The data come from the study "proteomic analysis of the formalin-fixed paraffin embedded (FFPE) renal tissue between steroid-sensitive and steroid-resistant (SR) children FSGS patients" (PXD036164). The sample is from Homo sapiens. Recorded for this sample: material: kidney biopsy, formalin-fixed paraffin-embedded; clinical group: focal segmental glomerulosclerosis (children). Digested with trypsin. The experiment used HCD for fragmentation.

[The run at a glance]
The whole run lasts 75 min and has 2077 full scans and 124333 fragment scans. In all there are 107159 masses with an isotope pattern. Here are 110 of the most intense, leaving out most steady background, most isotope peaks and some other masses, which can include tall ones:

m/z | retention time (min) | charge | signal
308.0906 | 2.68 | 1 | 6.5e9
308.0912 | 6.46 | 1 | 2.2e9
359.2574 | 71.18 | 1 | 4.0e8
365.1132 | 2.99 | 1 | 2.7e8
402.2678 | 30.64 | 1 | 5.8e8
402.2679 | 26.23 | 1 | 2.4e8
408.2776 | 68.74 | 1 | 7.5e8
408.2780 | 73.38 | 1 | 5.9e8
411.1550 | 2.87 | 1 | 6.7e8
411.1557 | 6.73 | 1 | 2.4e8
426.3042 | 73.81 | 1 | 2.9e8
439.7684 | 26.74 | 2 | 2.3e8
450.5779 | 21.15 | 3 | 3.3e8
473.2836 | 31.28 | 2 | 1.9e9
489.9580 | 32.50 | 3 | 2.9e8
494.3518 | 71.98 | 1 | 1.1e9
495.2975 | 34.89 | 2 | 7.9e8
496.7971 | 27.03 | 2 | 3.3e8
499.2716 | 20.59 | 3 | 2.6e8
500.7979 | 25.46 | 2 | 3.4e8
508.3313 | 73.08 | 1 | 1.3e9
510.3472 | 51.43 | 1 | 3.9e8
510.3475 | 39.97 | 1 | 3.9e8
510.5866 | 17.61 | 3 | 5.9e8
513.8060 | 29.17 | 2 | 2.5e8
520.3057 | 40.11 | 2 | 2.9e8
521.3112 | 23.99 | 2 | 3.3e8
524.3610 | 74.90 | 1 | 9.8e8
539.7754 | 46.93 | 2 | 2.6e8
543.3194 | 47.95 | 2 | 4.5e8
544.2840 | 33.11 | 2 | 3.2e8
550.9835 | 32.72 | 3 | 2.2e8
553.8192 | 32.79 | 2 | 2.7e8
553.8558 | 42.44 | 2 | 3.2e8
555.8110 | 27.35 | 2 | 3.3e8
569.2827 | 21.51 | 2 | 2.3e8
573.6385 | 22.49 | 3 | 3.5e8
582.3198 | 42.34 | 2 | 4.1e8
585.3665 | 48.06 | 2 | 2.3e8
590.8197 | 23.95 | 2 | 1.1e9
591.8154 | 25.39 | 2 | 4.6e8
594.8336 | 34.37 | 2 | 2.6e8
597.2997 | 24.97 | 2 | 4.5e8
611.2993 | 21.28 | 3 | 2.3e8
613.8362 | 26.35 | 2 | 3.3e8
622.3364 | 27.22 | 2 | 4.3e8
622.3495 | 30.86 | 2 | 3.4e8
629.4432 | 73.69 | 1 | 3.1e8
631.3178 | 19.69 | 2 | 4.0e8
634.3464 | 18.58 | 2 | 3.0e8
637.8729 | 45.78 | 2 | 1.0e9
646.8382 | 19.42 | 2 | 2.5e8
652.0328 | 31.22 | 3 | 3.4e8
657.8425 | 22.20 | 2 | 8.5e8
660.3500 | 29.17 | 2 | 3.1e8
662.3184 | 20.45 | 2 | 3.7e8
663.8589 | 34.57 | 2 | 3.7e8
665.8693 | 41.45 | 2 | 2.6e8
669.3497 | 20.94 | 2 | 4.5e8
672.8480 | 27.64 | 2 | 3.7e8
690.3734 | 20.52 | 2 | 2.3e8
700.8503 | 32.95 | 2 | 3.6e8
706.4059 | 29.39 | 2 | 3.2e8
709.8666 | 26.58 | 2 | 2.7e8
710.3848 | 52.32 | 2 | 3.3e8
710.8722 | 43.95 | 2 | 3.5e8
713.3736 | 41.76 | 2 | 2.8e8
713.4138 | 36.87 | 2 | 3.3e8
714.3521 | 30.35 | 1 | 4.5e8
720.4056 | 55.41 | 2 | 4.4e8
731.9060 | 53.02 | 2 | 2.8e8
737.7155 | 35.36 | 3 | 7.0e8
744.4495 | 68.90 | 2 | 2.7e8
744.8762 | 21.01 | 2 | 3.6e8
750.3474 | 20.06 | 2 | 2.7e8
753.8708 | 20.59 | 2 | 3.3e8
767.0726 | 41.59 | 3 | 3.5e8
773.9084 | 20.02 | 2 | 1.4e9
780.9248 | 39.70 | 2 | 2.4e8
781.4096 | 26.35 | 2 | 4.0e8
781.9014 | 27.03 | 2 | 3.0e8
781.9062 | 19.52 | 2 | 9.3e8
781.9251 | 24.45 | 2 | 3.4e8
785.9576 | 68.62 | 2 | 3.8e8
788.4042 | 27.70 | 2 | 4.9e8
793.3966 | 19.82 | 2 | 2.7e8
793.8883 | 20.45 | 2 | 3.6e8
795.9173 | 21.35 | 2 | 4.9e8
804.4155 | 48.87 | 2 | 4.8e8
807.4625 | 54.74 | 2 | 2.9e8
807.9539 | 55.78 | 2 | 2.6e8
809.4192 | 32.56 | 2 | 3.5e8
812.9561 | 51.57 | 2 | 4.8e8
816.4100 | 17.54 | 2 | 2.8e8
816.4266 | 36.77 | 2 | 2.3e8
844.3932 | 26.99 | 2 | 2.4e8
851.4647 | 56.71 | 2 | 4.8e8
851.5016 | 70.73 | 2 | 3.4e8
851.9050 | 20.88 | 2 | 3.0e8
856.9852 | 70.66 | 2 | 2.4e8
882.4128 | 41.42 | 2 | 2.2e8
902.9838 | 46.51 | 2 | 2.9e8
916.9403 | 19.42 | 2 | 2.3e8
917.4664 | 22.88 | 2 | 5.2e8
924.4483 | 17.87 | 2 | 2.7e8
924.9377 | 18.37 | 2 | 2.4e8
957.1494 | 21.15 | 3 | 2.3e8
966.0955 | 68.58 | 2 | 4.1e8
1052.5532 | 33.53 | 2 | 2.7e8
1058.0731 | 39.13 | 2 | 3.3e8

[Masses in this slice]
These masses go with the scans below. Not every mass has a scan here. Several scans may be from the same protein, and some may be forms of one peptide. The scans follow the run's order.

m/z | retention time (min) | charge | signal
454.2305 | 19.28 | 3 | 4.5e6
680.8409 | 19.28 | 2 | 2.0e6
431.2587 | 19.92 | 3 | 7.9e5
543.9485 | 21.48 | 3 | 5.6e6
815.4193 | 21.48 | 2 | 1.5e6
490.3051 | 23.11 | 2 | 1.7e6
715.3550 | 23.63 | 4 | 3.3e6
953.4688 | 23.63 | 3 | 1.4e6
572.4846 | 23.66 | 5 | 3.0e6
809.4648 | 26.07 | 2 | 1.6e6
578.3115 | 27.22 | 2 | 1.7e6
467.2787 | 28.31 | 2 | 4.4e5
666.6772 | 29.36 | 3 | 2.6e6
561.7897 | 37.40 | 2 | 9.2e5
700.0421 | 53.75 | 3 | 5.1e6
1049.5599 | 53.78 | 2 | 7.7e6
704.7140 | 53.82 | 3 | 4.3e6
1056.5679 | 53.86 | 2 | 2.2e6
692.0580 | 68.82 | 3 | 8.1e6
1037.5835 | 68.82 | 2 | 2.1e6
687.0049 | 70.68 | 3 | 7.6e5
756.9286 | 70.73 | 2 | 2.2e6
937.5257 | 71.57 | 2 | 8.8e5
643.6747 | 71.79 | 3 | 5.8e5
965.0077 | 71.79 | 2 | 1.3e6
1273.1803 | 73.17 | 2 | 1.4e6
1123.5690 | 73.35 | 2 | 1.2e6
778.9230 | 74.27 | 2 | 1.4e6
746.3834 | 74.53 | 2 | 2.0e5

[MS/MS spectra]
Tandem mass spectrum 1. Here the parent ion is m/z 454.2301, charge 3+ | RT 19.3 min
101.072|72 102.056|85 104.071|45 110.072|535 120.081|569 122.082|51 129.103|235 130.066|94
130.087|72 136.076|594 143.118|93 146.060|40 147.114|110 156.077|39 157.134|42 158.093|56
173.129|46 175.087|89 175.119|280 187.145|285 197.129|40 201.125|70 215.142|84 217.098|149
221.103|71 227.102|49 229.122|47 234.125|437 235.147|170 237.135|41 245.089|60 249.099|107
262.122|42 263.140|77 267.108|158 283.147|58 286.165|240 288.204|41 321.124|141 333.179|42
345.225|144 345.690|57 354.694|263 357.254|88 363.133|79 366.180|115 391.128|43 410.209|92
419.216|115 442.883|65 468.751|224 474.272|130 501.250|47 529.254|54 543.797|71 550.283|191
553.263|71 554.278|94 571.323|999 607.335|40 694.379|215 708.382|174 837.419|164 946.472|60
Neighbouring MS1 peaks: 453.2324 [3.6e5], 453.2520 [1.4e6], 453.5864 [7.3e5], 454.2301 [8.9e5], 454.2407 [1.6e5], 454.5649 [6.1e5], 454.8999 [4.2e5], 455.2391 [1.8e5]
Labelled peaks:
175.119  y1 +R
345.225  y3 +VA
474.272  y4 +E
571.323  y5 +P
286.165  y5²⁺
708.382  y6 +H
354.694  y6²⁺
837.419  y7 +E
419.216  y7²⁺
468.751  y8²⁺ +V
550.283  y9²⁺ +Y
262.122  b2 +NF
158.093  y1-NH3
229.122  y4-NH3²⁺
345.690  y6-H2O²⁺
410.209  y7-H2O²⁺
234.125  a2
227.102  internal-PE
235.147  internal-YV-CO
249.099  internal-EH-H2O
263.140  internal-YV
267.108  internal-EH
366.180  internal-VEH
102.056  imm. E
110.072  imm. H
120.081  imm. F
136.076  imm. Y
Putative peptide: NFYVEHPEVAR (confidence 99%)

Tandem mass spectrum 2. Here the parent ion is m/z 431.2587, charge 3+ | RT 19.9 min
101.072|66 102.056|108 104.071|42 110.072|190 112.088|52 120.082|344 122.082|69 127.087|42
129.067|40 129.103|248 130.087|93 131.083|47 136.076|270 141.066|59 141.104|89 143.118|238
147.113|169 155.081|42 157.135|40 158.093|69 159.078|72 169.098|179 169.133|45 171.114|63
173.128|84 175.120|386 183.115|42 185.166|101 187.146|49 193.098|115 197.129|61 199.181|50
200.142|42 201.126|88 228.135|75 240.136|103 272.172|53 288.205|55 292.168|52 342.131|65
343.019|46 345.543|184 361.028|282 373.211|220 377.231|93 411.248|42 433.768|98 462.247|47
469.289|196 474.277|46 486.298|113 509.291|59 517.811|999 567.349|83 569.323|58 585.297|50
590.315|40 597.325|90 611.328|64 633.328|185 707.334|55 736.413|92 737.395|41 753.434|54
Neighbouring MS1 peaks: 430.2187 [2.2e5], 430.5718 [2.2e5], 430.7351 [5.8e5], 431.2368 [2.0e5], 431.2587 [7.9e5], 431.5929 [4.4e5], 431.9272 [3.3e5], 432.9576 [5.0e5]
Labelled peaks:
175.120  y1 +R
753.434  y6
377.231  y6²⁺
433.768  y7²⁺ +L
469.289  y8²⁺ +A
517.811  y9²⁺ +P
345.543  y9³⁺
567.349  y10²⁺ +V
159.078  b2 +GT
158.093  y1-NH3
736.413  y6-NH3
509.291  y9-NH3²⁺
141.066  b2-H2O
240.136  b3-H2O
131.083  a2
102.056  imm. E
112.088  imm. R-NH3
Putative peptide: GTVPALPERPVR (confidence 99%)

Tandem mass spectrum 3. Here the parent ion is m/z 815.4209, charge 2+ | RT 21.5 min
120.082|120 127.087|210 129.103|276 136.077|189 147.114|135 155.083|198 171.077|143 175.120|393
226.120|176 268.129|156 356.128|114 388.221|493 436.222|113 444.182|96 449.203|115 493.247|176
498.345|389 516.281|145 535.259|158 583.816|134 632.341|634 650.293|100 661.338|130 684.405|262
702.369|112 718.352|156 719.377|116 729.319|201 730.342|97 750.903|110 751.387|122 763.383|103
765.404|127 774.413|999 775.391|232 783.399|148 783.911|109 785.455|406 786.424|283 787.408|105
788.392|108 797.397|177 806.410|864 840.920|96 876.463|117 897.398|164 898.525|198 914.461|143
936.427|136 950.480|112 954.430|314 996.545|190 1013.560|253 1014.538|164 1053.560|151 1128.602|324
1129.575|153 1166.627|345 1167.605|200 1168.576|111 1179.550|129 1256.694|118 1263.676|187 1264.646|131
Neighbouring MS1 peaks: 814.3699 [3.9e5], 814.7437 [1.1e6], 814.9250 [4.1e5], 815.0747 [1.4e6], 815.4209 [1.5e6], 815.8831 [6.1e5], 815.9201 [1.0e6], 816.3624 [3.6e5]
Labelled peaks:
175.120  y1 +R
498.345  y4 +PLI
684.405  y6 +GE
785.455  y7 +T
898.525  y8 +I
1013.560  y9 +D
1128.602  y10 +D
1256.694  y11 +K
702.369  y12²⁺ +M[Oxidation]
750.903  y13²⁺ +P
996.545  y9-NH3
356.128  b3-H2O
806.410  precursor-H2O²⁺
Putative peptide: EPM[Oxidation]KDDITGEPLIR (confidence 99%)

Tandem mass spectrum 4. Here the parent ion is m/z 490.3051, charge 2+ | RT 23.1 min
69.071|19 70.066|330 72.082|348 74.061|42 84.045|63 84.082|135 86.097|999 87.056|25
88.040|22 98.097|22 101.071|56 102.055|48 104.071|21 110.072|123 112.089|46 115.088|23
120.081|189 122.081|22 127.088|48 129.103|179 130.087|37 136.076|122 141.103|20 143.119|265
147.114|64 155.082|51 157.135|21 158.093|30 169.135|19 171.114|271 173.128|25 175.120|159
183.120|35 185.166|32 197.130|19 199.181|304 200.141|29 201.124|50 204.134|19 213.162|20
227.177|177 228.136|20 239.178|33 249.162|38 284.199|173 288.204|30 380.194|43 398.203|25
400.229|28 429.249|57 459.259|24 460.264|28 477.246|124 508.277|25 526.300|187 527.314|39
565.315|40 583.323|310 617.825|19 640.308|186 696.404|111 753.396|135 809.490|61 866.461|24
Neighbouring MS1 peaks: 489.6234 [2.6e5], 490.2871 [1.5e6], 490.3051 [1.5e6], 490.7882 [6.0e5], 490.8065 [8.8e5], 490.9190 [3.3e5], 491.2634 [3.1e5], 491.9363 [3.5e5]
Labelled peaks:
147.114  y1 +K
204.134  y2 +G
429.249  y5 +PGA
526.300  y6 +P
583.323  y7 +G
696.404  y8 +L
809.490  y9 +L
171.114  b2 +AV
284.199  b3 +L
129.103  y1-H2O
130.087  y1-NH3
143.119  a2
127.088  internal-GP-CO
155.082  internal-GP
185.166  internal-VL-CO
199.181  internal-LL-CO
213.162  internal-VL
227.177  internal-LL
380.194  internal-PPGAG
70.066  imm. P
72.082  imm. V
84.082  imm. K-NH3
86.097  imm. L/I
Putative peptide: AVLLGPPGAGK (confidence 99%)

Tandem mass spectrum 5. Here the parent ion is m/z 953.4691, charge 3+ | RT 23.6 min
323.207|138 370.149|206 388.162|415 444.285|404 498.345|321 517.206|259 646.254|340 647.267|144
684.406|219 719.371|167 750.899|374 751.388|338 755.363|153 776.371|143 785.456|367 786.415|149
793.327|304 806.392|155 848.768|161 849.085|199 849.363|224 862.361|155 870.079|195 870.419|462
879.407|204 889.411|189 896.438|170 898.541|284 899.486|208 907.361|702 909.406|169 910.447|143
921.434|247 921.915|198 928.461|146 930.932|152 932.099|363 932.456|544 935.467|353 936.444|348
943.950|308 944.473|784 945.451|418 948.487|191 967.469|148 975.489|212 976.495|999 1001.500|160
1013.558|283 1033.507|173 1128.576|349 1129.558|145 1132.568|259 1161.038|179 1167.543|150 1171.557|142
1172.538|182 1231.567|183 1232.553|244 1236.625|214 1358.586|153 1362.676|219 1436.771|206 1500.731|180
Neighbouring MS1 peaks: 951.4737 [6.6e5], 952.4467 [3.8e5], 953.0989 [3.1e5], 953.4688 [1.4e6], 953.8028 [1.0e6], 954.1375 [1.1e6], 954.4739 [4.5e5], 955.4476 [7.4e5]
Relative to scan 3, this peptide measures about 1228.56 Da heavier. Recurring here: that scan's y4, y6, y7, y8, y9 and y13²⁺.
Labelled peaks:
498.345  y4
684.406  y6 +GE
785.456  y7 +T
898.541  y8 +I
1013.558  y9 +D
1128.576  y10 +D
750.899  y13²⁺ +PM[Oxidation]K
976.495  y17²⁺
388.162  b3 +SYH
517.206  b4 +E
646.254  b5 +E
793.327  b6 +F
907.361  b7 +N
1358.586  b11
1436.771  y13-CH4SO
806.392  y14-H2O²⁺
370.149  b3-H2O
323.207  internal-PPK
Putative peptide: SYHEEFNPPKEPM[Oxidation]KDDITGEPLIR (confidence 99%)

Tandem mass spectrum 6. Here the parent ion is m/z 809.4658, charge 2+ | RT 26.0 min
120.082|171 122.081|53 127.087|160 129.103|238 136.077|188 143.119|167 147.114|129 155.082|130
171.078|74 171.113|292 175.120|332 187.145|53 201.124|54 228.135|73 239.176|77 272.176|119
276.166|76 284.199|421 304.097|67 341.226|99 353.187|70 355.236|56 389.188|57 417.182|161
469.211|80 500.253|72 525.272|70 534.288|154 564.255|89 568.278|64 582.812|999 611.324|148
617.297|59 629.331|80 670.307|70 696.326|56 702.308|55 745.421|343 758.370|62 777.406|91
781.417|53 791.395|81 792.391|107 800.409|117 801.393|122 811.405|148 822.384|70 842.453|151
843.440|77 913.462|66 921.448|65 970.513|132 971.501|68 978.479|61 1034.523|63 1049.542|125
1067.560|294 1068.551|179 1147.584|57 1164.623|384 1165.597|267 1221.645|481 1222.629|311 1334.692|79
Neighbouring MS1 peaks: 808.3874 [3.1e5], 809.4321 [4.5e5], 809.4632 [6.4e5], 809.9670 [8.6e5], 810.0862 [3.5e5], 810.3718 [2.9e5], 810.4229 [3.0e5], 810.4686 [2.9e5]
Compared with scan 4, this peptide measures about 638.32 Da heavier. The peaks in common include scan 4's b2 and b3. Shifted by that mass: scan 4's y2 to 842.453 (y8 here), y5 to 1067.560 (y11 here), y6 to 1164.623 (y12 here), y7 to 1221.645 (y13 here).
Labelled peaks:
175.120  y1 +R
272.176  y2 +P
629.331  y6
842.453  y8 +GK[Formyl]
970.513  y10 +GA
1067.560  y11 +P
534.288  y11²⁺
1164.623  y12 +P
582.812  y12²⁺
1221.645  y13 +G
611.324  y13²⁺
171.113  b2 +AV
284.199  b3 +L
1049.542  y11-H2O
525.272  y11-H2O²⁺
1147.584  y12-NH3
143.119  a2
127.087  internal-GP-CO
155.082  internal-GP
Putative peptide: AVLLGPPGAGK[Formyl]GTQAPR (confidence 85%)

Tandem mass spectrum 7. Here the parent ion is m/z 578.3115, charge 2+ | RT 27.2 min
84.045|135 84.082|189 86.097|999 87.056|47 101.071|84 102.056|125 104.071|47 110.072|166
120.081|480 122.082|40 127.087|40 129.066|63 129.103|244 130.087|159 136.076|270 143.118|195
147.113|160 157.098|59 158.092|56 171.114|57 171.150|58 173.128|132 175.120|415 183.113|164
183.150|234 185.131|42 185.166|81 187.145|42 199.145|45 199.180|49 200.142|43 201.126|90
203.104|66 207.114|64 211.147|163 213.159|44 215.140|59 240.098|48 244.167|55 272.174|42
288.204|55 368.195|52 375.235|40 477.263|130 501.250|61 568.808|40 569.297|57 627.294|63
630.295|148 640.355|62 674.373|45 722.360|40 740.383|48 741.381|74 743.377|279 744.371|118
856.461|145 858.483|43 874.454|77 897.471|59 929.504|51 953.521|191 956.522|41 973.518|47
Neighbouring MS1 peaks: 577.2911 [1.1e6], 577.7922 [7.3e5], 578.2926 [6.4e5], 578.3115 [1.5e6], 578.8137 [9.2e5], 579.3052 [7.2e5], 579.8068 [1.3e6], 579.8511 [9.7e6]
Labelled peaks:
175.120  y1 +R
501.250  y3 +YY
630.295  y4 +E
743.377  y5 +I
856.461  y6 +L
953.521  y7 +P
477.263  y7²⁺
203.104  b2 +TT
158.092  y1-NH3
569.297  precursor-H2O²⁺
84.045  imm. E-H2O
86.097  imm. L/I
102.056  imm. E
136.076  imm. Y
Putative peptide: TTPLIEYYR (confidence 99%)

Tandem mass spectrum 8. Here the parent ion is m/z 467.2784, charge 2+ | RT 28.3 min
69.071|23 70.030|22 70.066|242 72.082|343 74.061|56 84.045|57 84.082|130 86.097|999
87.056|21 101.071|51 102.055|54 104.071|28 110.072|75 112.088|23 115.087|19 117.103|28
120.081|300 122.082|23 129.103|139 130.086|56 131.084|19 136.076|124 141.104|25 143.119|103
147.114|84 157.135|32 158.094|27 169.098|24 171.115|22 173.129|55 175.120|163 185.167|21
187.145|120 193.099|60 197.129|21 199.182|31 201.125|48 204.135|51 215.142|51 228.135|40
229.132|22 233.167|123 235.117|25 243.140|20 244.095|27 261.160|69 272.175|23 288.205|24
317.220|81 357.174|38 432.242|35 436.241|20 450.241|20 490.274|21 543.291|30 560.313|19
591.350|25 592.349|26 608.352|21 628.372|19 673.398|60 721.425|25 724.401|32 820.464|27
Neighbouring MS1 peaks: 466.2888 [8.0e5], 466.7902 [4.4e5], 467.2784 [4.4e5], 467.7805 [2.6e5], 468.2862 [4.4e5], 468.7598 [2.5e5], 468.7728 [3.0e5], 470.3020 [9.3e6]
Labelled peaks:
147.114  y1 +K
317.220  y3 +VA
560.313  y5 +NE
673.398  y6 +L
820.464  y7 +F
261.160  b2 +LF
129.103  y1-H2O
130.086  y1-NH3
201.125  y2-NH3
543.291  y5-NH3
233.167  a2
143.119  internal-VA-CO
171.115  internal-VA
228.135  internal-LN
244.095  internal-NE
72.082  imm. V
84.045  imm. E-H2O
84.082  imm. K-NH3
86.097  imm. L/I
87.056  imm. N
102.055  imm. E
120.081  imm. F
Putative peptide: LFLNEVAK (confidence 98%)

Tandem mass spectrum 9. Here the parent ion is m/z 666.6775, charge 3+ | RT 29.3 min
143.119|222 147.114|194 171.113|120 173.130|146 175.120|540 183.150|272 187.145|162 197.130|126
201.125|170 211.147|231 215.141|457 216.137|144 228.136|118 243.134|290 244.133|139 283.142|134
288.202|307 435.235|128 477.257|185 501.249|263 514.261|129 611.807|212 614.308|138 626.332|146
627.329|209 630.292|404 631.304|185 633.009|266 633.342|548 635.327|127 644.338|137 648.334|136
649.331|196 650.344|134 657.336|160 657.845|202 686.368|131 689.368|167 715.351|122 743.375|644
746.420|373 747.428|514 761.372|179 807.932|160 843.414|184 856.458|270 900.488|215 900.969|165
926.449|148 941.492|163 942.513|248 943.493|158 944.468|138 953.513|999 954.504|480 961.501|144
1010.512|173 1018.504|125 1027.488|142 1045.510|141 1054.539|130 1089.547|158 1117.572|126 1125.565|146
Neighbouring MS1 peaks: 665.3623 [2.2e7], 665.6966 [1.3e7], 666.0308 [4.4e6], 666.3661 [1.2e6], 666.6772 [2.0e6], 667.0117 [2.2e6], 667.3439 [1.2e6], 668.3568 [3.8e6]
Relative to scan 7, this peptide measures about 842.40 Da heavier. The peaks in common include scan 7's y1, y3, y4, y5, y6, y7 and y7²⁺. Shifted by that mass: scan 7's b2 to 1045.510 (b9 here).
Labelled peaks:
175.120  y1 +R
501.249  y3 +YY
630.292  y4 +E
743.375  y5 +I
856.458  y6 +L
953.513  y7 +P
477.257  y7²⁺
243.134  b2 +LQ[Deamidated]
715.351  b6
843.414  b7 +Q
1045.510  b9 +TT
633.342  y10-H2O²⁺
926.449  b8-H2O
1027.488  b9-H2O
215.141  a2
Putative peptide: LQ[Deamidated]AYHTQTTPLIEYYR (confidence 98%)

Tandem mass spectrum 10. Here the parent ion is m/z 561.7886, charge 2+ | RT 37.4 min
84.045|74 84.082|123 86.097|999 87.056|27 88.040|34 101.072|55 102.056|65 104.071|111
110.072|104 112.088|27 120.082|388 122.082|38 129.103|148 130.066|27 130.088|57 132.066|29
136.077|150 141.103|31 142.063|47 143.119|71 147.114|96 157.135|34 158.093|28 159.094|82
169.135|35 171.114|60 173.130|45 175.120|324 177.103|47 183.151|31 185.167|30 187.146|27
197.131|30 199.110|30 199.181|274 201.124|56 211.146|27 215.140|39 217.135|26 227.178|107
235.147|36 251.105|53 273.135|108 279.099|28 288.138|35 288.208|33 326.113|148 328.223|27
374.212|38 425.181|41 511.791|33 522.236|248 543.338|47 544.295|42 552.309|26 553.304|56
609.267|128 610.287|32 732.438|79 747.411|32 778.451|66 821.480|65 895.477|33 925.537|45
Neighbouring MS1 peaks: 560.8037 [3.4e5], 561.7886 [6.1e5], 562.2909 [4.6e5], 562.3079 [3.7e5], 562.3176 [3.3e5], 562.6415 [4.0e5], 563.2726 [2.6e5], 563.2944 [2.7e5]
Labelled peaks: -
Putative peptide: unassigned

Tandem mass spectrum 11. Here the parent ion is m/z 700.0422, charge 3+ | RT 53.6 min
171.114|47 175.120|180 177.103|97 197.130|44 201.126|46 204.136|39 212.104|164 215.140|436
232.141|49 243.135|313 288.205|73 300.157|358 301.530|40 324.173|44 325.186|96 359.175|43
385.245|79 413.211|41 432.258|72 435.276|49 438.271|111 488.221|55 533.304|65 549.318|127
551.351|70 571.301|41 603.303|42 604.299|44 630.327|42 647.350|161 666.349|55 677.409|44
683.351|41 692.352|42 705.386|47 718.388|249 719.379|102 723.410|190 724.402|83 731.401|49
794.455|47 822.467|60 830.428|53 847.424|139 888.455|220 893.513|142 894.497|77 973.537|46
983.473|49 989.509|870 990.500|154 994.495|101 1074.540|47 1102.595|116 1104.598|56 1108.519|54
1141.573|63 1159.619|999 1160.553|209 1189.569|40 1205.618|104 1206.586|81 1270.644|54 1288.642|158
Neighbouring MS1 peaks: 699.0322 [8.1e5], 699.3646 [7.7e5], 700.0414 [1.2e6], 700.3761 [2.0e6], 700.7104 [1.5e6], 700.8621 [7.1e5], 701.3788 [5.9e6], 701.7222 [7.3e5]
Labelled peaks:
175.120  y1 +R
232.141  y2 +G
432.258  y4 +TV
533.304  y5 +T
647.350  y6 +N
324.173  y6²⁺
718.388  y7 +A
847.424  y8 +E
994.495  y9 +F
1108.519  y10 +N
603.303  y11²⁺ +P
212.104  b3 +PGG
325.186  b4 +L
438.271  b5 +L
551.351  b6 +L
723.410  b8 +GD
822.467  b9 +V
893.513  b10 +A
1104.598  b12 +PN
630.327  y6-NH3
705.386  b8-H2O
Putative peptide: PGGLLLGDVAPNFEANTTVGR (confidence 99%)

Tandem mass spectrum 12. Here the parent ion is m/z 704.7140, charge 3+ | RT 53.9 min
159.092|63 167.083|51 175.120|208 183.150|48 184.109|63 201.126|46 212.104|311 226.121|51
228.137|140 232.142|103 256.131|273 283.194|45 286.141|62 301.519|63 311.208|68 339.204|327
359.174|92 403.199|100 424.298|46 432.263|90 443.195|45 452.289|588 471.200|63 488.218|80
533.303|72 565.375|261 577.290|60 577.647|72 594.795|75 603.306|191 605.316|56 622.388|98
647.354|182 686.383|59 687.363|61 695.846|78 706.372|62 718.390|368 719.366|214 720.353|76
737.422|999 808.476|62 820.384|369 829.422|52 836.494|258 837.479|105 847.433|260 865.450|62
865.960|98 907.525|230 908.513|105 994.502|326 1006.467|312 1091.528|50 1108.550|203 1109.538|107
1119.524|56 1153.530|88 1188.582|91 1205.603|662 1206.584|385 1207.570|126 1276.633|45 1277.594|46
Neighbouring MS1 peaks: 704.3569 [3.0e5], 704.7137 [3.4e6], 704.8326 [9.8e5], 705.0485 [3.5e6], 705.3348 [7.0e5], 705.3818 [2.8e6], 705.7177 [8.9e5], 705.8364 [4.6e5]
Labelled peaks: -
Putative peptide: unknown

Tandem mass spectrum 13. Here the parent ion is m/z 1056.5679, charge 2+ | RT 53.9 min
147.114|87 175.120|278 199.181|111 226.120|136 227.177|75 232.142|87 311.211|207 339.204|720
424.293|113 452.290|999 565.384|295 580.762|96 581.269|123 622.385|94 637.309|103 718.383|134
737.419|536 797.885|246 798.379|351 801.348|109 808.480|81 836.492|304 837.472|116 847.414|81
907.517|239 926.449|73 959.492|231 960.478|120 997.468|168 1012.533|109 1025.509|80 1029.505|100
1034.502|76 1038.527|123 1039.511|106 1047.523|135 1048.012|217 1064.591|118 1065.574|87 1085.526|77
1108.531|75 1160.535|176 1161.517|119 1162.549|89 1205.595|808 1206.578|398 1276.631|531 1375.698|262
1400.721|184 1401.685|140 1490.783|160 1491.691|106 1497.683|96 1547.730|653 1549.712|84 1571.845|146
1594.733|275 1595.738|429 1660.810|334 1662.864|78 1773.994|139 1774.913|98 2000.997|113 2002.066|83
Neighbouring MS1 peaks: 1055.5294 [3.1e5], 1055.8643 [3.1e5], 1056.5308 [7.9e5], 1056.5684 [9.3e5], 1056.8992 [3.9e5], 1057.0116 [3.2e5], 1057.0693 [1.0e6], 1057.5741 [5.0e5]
Labelled peaks: -
Putative peptide: no reliable match

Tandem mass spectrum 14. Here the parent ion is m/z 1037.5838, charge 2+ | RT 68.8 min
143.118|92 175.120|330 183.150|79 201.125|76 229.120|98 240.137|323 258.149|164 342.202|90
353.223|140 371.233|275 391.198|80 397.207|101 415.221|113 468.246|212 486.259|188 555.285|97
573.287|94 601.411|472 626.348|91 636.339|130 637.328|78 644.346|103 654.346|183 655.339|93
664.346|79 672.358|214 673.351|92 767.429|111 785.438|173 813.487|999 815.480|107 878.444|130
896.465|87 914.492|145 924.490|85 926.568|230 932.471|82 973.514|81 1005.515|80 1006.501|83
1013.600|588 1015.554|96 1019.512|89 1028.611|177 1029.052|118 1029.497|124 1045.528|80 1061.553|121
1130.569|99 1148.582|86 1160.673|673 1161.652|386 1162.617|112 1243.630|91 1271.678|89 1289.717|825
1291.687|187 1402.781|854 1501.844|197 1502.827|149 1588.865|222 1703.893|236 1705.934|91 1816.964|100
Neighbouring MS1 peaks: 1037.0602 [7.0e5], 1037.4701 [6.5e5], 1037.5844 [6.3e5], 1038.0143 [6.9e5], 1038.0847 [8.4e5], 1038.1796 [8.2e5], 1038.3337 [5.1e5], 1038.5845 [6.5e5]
Labelled peaks:
175.120  y1 +R
601.411  y5
813.487  y7 +PD
926.568  y8 +I
1013.600  y9 +S
1160.673  y10 +F
1289.717  y11 +E
1402.781  y12 +I
1501.844  y13 +V
1588.865  y14 +S
1703.893  y15 +D
258.149  b2 +EK
371.233  b3 +L
486.259  b4 +D
573.287  b5 +S
672.358  b6 +V
785.438  b7 +I
914.492  b8 +E
1061.553  b9 +F
1148.582  b10 +S
1271.678  y11-H2O
240.137  b2-H2O
353.223  b3-H2O
468.246  b4-H2O
555.285  b5-H2O
654.346  b6-H2O
655.339  b6-NH3
767.429  b7-H2O
896.465  b8-H2O
1130.569  b10-H2O
1029.052  precursor-NH3²⁺
201.125  internal-SI
229.120  internal-LD
342.202  internal-VIE
415.221  internal-LDSV
Putative peptide: EKLDSVIEFSIPDSLLIR (confidence 99%)

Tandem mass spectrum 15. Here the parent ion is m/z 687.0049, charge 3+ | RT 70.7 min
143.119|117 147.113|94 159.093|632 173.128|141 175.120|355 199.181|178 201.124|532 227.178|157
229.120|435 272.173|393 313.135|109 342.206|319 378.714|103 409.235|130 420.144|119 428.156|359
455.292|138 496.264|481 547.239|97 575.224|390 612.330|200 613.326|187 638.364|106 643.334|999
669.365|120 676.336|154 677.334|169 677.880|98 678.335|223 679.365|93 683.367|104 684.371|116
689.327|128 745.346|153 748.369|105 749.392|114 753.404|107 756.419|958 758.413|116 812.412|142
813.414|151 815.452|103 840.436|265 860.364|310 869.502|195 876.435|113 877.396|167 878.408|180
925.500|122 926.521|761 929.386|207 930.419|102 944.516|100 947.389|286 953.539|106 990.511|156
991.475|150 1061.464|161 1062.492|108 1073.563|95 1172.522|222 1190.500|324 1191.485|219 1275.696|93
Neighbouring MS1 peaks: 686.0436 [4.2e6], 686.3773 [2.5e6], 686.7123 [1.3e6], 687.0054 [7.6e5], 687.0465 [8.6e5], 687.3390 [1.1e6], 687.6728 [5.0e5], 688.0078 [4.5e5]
Labelled peaks:
175.120  y1 +R
272.173  y2 +P
409.235  y3 +H
496.264  y4 +S
643.334  y5 +F
756.419  y6 +L
378.714  y6²⁺
869.502  y7 +I
926.521  y8 +G
313.135  b2 +[Formyl]-FH
428.156  b3 +D
575.224  b4 +F
860.364  b7 +LGD
947.389  b8 +S
1190.500  b10 +WG
677.334  y12-H2O²⁺
929.386  b8-H2O
199.181  internal-IL-CO
227.178  internal-IL
159.093  imm. W
Putative peptide: [Formyl]-FHDFLGDSWGILFSHPR (confidence 85%)

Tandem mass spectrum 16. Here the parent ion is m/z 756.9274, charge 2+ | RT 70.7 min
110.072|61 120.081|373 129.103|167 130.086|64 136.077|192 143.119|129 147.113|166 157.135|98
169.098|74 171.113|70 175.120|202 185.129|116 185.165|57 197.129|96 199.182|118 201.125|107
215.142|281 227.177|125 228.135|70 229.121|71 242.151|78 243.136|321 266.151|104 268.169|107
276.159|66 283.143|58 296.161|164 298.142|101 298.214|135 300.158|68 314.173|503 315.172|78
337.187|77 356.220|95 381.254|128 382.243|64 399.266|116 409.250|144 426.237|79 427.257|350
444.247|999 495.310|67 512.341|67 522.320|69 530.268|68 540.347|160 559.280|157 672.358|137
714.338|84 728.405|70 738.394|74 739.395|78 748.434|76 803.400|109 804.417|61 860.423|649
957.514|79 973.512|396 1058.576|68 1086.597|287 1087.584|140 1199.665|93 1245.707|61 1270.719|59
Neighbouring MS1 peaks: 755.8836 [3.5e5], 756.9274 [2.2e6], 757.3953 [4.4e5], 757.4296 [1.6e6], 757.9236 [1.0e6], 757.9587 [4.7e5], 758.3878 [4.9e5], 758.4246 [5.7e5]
Labelled peaks:
147.113  y1 +K
276.159  y2 +E
444.247  y4 +PA
559.280  y5 +D
672.358  y6 +L
803.400  y7 +M
860.423  y8 +G
973.512  y9 +L
1086.597  y10 +L
1199.665  y11 +I
1270.719  y12 +A
243.136  b2 +EL
314.173  b3 +A
427.257  b4 +I
540.347  b5 +L
129.103  y1-H2O
130.086  y1-NH3
426.237  y4-H2O
296.161  b3-H2O
409.250  b4-H2O
522.320  b5-H2O
215.142  a2
143.119  internal-LG-CO
157.135  internal-LA-CO
169.098  internal-PA
171.113  internal-LG
185.129  internal-LA
199.182  internal-IL-CO
201.125  internal-LD-CO
227.177  internal-IL
229.121  internal-LD
298.142  internal-PAE
298.214  internal-LAI
Putative peptide: ELAILLGMLDPAEK (confidence 99%)

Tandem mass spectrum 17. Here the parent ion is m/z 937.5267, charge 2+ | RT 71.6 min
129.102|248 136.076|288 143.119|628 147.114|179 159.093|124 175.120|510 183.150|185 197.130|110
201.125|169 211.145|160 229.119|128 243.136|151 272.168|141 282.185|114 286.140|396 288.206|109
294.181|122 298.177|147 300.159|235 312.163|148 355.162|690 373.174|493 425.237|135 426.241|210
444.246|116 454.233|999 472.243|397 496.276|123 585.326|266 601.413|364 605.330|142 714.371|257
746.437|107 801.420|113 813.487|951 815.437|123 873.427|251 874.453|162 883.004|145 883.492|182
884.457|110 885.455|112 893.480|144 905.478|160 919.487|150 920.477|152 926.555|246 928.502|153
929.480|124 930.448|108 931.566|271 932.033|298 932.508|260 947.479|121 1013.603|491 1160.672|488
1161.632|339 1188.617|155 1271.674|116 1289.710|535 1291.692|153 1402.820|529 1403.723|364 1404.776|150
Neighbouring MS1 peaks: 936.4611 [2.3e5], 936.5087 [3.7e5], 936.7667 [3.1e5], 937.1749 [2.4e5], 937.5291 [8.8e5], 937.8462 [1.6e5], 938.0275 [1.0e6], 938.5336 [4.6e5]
Compared with scan 14, this peptide measures about 200.11 Da lighter. The peaks in common include that scan's y1, y5, y7, y9, y10 and y11. Shifted by that mass: scan 14's b4 to 286.140 (b2 here), b5 to 373.174 (b3 here), b6 to 472.243 (b4 here), b7 to 585.326 (b5 here), b8 to 714.371 (b6 here).
Labelled peaks:
175.120  y1 +R
288.206  y2 +I
601.413  y5 +SLL
813.487  y7 +PD
1013.603  y9 +SI
1160.672  y10 +F
1289.710  y11 +E
286.140  b2 +[Carbamidomethyl]-LD
373.174  b3 +S
472.243  b4 +V
585.326  b5 +I
714.371  b6 +E
355.162  b3-H2O
454.233  b4-H2O
143.119  a1
444.246  a4
183.150  internal-IP-CO
201.125  internal-SI
211.145  internal-IP
243.136  internal-IE
298.177  internal-SIP
Putative peptide: [Carbamidomethyl]-LDSVIEFSIPDSLLIR (confidence 70%)

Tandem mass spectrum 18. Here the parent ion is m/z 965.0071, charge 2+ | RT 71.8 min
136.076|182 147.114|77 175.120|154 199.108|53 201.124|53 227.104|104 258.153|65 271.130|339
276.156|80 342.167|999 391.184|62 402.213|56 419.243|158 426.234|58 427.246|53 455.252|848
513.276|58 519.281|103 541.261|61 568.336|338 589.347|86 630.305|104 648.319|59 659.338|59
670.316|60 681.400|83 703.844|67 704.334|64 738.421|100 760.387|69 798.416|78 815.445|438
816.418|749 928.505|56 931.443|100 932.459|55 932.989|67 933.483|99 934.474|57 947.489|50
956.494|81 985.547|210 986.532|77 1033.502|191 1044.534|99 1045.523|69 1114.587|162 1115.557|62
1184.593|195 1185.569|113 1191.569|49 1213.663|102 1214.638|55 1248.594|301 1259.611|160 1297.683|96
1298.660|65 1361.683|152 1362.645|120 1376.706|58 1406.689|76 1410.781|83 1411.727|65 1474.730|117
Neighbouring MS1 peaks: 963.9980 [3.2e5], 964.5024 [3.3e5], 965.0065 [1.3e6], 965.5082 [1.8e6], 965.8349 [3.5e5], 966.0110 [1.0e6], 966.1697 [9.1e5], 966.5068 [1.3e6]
Labelled peaks:
147.114  y1 +K
276.156  y2 +E
391.184  y3 +D
519.281  y4 +K
648.319  y5 +E
816.418  y7 +PA
931.443  y8 +D
1044.534  y9 +L
1191.569  y10 +M[Oxidation]
1248.594  y11 +G
1361.683  y12 +L
1474.730  y13 +L
271.130  b2 +[Formyl]-EL
342.167  b3 +A
455.252  b4 +I
568.336  b5 +L
630.305  y5-H2O
798.416  y7-H2O
1184.593  y11-CH4SO
956.494  precursor-NH3²⁺
426.234  internal-PAEK
541.261  internal-PAEKD
Putative peptide: [Formyl]-ELAILLGM[Oxidation]LDPAEKDEK (confidence 90%)

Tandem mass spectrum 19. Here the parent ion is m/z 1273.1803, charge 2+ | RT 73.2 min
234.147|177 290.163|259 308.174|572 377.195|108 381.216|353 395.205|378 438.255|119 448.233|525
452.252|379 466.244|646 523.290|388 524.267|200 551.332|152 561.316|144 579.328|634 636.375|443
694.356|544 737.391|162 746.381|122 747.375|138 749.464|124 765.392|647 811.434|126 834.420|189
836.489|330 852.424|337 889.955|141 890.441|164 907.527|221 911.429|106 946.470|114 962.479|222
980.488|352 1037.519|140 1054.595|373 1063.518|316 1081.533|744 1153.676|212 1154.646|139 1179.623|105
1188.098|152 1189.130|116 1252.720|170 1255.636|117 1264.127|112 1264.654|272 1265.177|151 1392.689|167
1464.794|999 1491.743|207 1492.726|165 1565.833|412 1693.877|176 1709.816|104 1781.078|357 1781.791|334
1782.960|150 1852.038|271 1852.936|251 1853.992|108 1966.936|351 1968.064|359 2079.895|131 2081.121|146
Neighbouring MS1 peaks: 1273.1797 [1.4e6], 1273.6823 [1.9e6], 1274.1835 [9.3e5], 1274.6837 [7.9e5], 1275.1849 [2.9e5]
Labelled peaks:
234.147  y2 +SK
381.216  y3 +F
452.252  y4 +A
523.290  y5 +A
636.375  y6 +L
749.464  y7 +I
836.489  y8 +S
907.527  y9 +A
1054.595  y10 +F
1153.676  y11 +V
1252.720  y12 +V
1464.794  y14 +PD
1565.833  y15 +T
1188.098  y23²⁺
308.174  b3 +GIH
395.205  b4 +S
466.244  b5 +A
579.328  b6 +I
694.356  b7 +D
765.392  b8 +A
852.424  b9 +S
980.488  b10 +Q
1081.533  b11 +T
1392.689  b14 +PDV
1491.743  b15 +V
746.381  b15²⁺
1179.623  y23-NH3²⁺
290.163  b3-H2O
377.195  b4-H2O
448.233  b5-H2O
561.316  b6-H2O
747.375  b8-H2O
834.420  b9-H2O
962.479  b10-H2O
1063.518  b11-H2O
889.955  b18-H2O²⁺
890.441  b18-NH3²⁺
946.470  b19-H2O²⁺
551.332  a6
1264.654  precursor-NH3²⁺
Putative peptide: GIHSAIDASQTPDVVFASILAAFSK (confidence 99%)

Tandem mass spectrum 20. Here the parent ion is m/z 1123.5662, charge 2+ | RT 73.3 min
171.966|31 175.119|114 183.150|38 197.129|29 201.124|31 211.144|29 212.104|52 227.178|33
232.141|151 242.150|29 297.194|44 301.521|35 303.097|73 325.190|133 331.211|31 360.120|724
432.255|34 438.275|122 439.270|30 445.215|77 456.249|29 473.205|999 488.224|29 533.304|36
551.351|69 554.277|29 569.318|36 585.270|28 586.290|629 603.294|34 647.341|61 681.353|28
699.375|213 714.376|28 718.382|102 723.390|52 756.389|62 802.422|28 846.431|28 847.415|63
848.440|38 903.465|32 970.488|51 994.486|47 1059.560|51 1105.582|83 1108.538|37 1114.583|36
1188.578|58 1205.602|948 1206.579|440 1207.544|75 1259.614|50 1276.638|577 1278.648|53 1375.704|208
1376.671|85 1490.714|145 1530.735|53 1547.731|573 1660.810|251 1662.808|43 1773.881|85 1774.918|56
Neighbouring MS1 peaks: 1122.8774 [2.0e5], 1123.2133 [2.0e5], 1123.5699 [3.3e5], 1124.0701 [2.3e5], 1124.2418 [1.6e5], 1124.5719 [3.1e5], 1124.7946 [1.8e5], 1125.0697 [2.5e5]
Labelled peaks: -
Putative peptide: no reliable match

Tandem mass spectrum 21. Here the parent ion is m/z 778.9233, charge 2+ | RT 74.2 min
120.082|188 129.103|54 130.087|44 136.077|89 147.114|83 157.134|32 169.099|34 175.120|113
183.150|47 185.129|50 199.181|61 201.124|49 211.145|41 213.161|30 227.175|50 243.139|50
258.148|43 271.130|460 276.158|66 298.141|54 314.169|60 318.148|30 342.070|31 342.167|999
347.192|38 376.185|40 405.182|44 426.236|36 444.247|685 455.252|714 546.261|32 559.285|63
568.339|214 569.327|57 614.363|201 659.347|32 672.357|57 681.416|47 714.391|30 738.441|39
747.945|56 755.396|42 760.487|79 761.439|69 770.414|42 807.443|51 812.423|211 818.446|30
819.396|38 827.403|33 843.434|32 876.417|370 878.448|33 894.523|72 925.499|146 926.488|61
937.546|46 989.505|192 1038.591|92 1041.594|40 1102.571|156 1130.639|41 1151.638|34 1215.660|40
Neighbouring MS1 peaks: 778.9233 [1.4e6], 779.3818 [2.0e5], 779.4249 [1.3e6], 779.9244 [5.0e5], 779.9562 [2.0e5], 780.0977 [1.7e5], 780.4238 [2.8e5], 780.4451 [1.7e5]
Compared with scan 18, this peptide measures about 372.17 Da lighter. The peaks in common include that scan's b2, b3, b4, b5, y1 and y2. Moved by the same mass: that scan's y7 to 444.247 (y4 here), y9 to 672.357 (y6 here), y10 to 819.396 (y7 here), y11 to 876.417 (y8 here), y12 to 989.505 (y9 here).
Labelled peaks:
147.114  y1 +K
276.158  y2 +E
347.192  y3 +A
444.247  y4 +P
672.357  y6 +LD
819.396  y7 +M[Oxidation]
876.417  y8 +G
989.505  y9 +L
1102.571  y10 +L
1215.660  y11 +I
271.130  b2 +[Formyl]-EL
342.167  b3 +A
455.252  b4 +I
568.339  b5 +L
681.416  b6 +L
738.441  b7 +G
129.103  y1-H2O
130.087  y1-NH3
258.148  y2-H2O
426.236  y4-H2O
755.396  y7-CH4SO
812.423  y8-CH4SO
925.499  y9-CH4SO
1038.591  y10-CH4SO
314.169  a3
770.414  precursor-NH3²⁺
157.134  internal-LA-CO
169.099  internal-PA
185.129  internal-LA
199.181  internal-IL-CO
227.175  internal-IL
298.141  internal-PAE
318.148  internal-LGM[Oxidation]
Putative peptide: [Formyl]-ELAILLGM[Oxidation]LDPAEK (confidence 90%)

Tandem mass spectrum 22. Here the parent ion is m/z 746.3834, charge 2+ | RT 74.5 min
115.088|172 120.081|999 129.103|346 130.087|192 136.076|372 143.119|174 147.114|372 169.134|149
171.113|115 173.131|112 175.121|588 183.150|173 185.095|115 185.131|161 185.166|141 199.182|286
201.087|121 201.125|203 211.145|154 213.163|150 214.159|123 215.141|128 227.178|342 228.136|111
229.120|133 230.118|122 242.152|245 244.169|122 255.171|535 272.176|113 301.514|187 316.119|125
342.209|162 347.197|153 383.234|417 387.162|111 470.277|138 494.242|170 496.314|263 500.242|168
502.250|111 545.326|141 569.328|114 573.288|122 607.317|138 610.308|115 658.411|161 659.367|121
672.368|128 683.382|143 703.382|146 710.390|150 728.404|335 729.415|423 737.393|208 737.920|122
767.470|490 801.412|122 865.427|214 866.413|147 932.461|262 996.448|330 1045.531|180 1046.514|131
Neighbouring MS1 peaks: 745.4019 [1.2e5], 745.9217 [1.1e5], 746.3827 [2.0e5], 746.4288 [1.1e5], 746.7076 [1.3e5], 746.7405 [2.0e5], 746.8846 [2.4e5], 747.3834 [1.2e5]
Labelled peaks:
147.114  y1 +K
347.197  y3 +AE
607.317  y5 +IM[Oxidation]
996.448  y8 +MEE
255.171  b2 +[Formyl]-LI
383.234  b3 +Q
496.314  b4 +L
129.103  y1-H2O
130.087  y1-NH3
1045.531  y9-CH4SO
227.178  a2
Putative peptide: [Formyl]-LIQLMEEIM[Oxidation]AEK (confidence 85%)

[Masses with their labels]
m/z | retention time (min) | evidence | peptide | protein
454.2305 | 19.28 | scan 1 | NFYVEHPEVAR | DDX17
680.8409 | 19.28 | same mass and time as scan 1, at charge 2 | NFYVEHPEVAR | DDX17
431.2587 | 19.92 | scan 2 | GTVPALPERPVR | CAMSAP3
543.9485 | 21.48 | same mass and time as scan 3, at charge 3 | EPM[Oxidation]KDDITGEPLIR | AK2
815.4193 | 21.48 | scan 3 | EPM[Oxidation]KDDITGEPLIR | AK2
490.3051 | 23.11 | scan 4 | AVLLGPPGAGK | AK2
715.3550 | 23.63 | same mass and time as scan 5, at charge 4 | SYHEEFNPPKEPM[Oxidation]KDDITGEPLIR | AK2
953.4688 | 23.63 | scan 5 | SYHEEFNPPKEPM[Oxidation]KDDITGEPLIR | AK2
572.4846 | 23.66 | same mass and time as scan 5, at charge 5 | SYHEEFNPPKEPM[Oxidation]KDDITGEPLIR | AK2
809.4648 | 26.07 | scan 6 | AVLLGPPGAGK[Formyl]GTQAPR | AK2
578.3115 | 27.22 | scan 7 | TTPLIEYYR | AK2
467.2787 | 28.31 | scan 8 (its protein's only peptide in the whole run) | LFLNEVAK | TRIM8 (rests on one peptide)
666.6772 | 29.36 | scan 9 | LQ[Deamidated]AYHTQTTPLIEYYR | AK2
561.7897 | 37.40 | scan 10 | unlabelled | -
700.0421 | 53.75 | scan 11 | PGGLLLGDVAPNFEANTTVGR | PRDX6
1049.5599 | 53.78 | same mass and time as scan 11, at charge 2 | PGGLLLGDVAPNFEANTTVGR | PRDX6
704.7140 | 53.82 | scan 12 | unlabelled | -
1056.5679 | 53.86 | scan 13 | unlabelled | -
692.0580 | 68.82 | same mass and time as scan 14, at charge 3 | EKLDSVIEFSIPDSLLIR | AK2
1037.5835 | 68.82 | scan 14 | EKLDSVIEFSIPDSLLIR | AK2
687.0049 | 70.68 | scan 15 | [Formyl]-FHDFLGDSWGILFSHPR | PRDX6
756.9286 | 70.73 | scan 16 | ELAILLGMLDPAEK | PRDX6
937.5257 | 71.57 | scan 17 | [Carbamidomethyl]-LDSVIEFSIPDSLLIR (uncertain) | AK2, if the peptide is right
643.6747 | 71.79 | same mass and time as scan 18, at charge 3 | [Formyl]-ELAILLGM[Oxidation]LDPAEKDEK | PRDX6
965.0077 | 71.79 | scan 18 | [Formyl]-ELAILLGM[Oxidation]LDPAEKDEK | PRDX6
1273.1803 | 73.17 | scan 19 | GIHSAIDASQTPDVVFASILAAFSK | AK2
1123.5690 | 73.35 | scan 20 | unlabelled | -
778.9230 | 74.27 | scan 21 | [Formyl]-ELAILLGM[Oxidation]LDPAEK | PRDX6
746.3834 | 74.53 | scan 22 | [Formyl]-LIQLMEEIM[Oxidation]AEK | DDX17

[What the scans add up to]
- Scans 1 and 22: 2 peptides of Probable ATP-dependent RNA helicase DDX17 (DDX17, Q92841). These scans cover residues 133-143 and 406-417 of its 729 residues.
- Scans 3, 4, 5, 6, 7, 9, 14 and 19: 8 peptides of Adenylate kinase 2, mitochondrial (AK2, P54819). These scans cover residues 18-34, 120-137, 151-174, 187-202 and 205-229 of its 239 residues. Scan 17 may belong here too.
- Scans 11, 15, 16, 18 and 21: 4 peptides of Peroxiredoxin-6 (PRDX6, P30041). These scans cover residues 2-22, 25-41 and 109-125 of its 224 residues.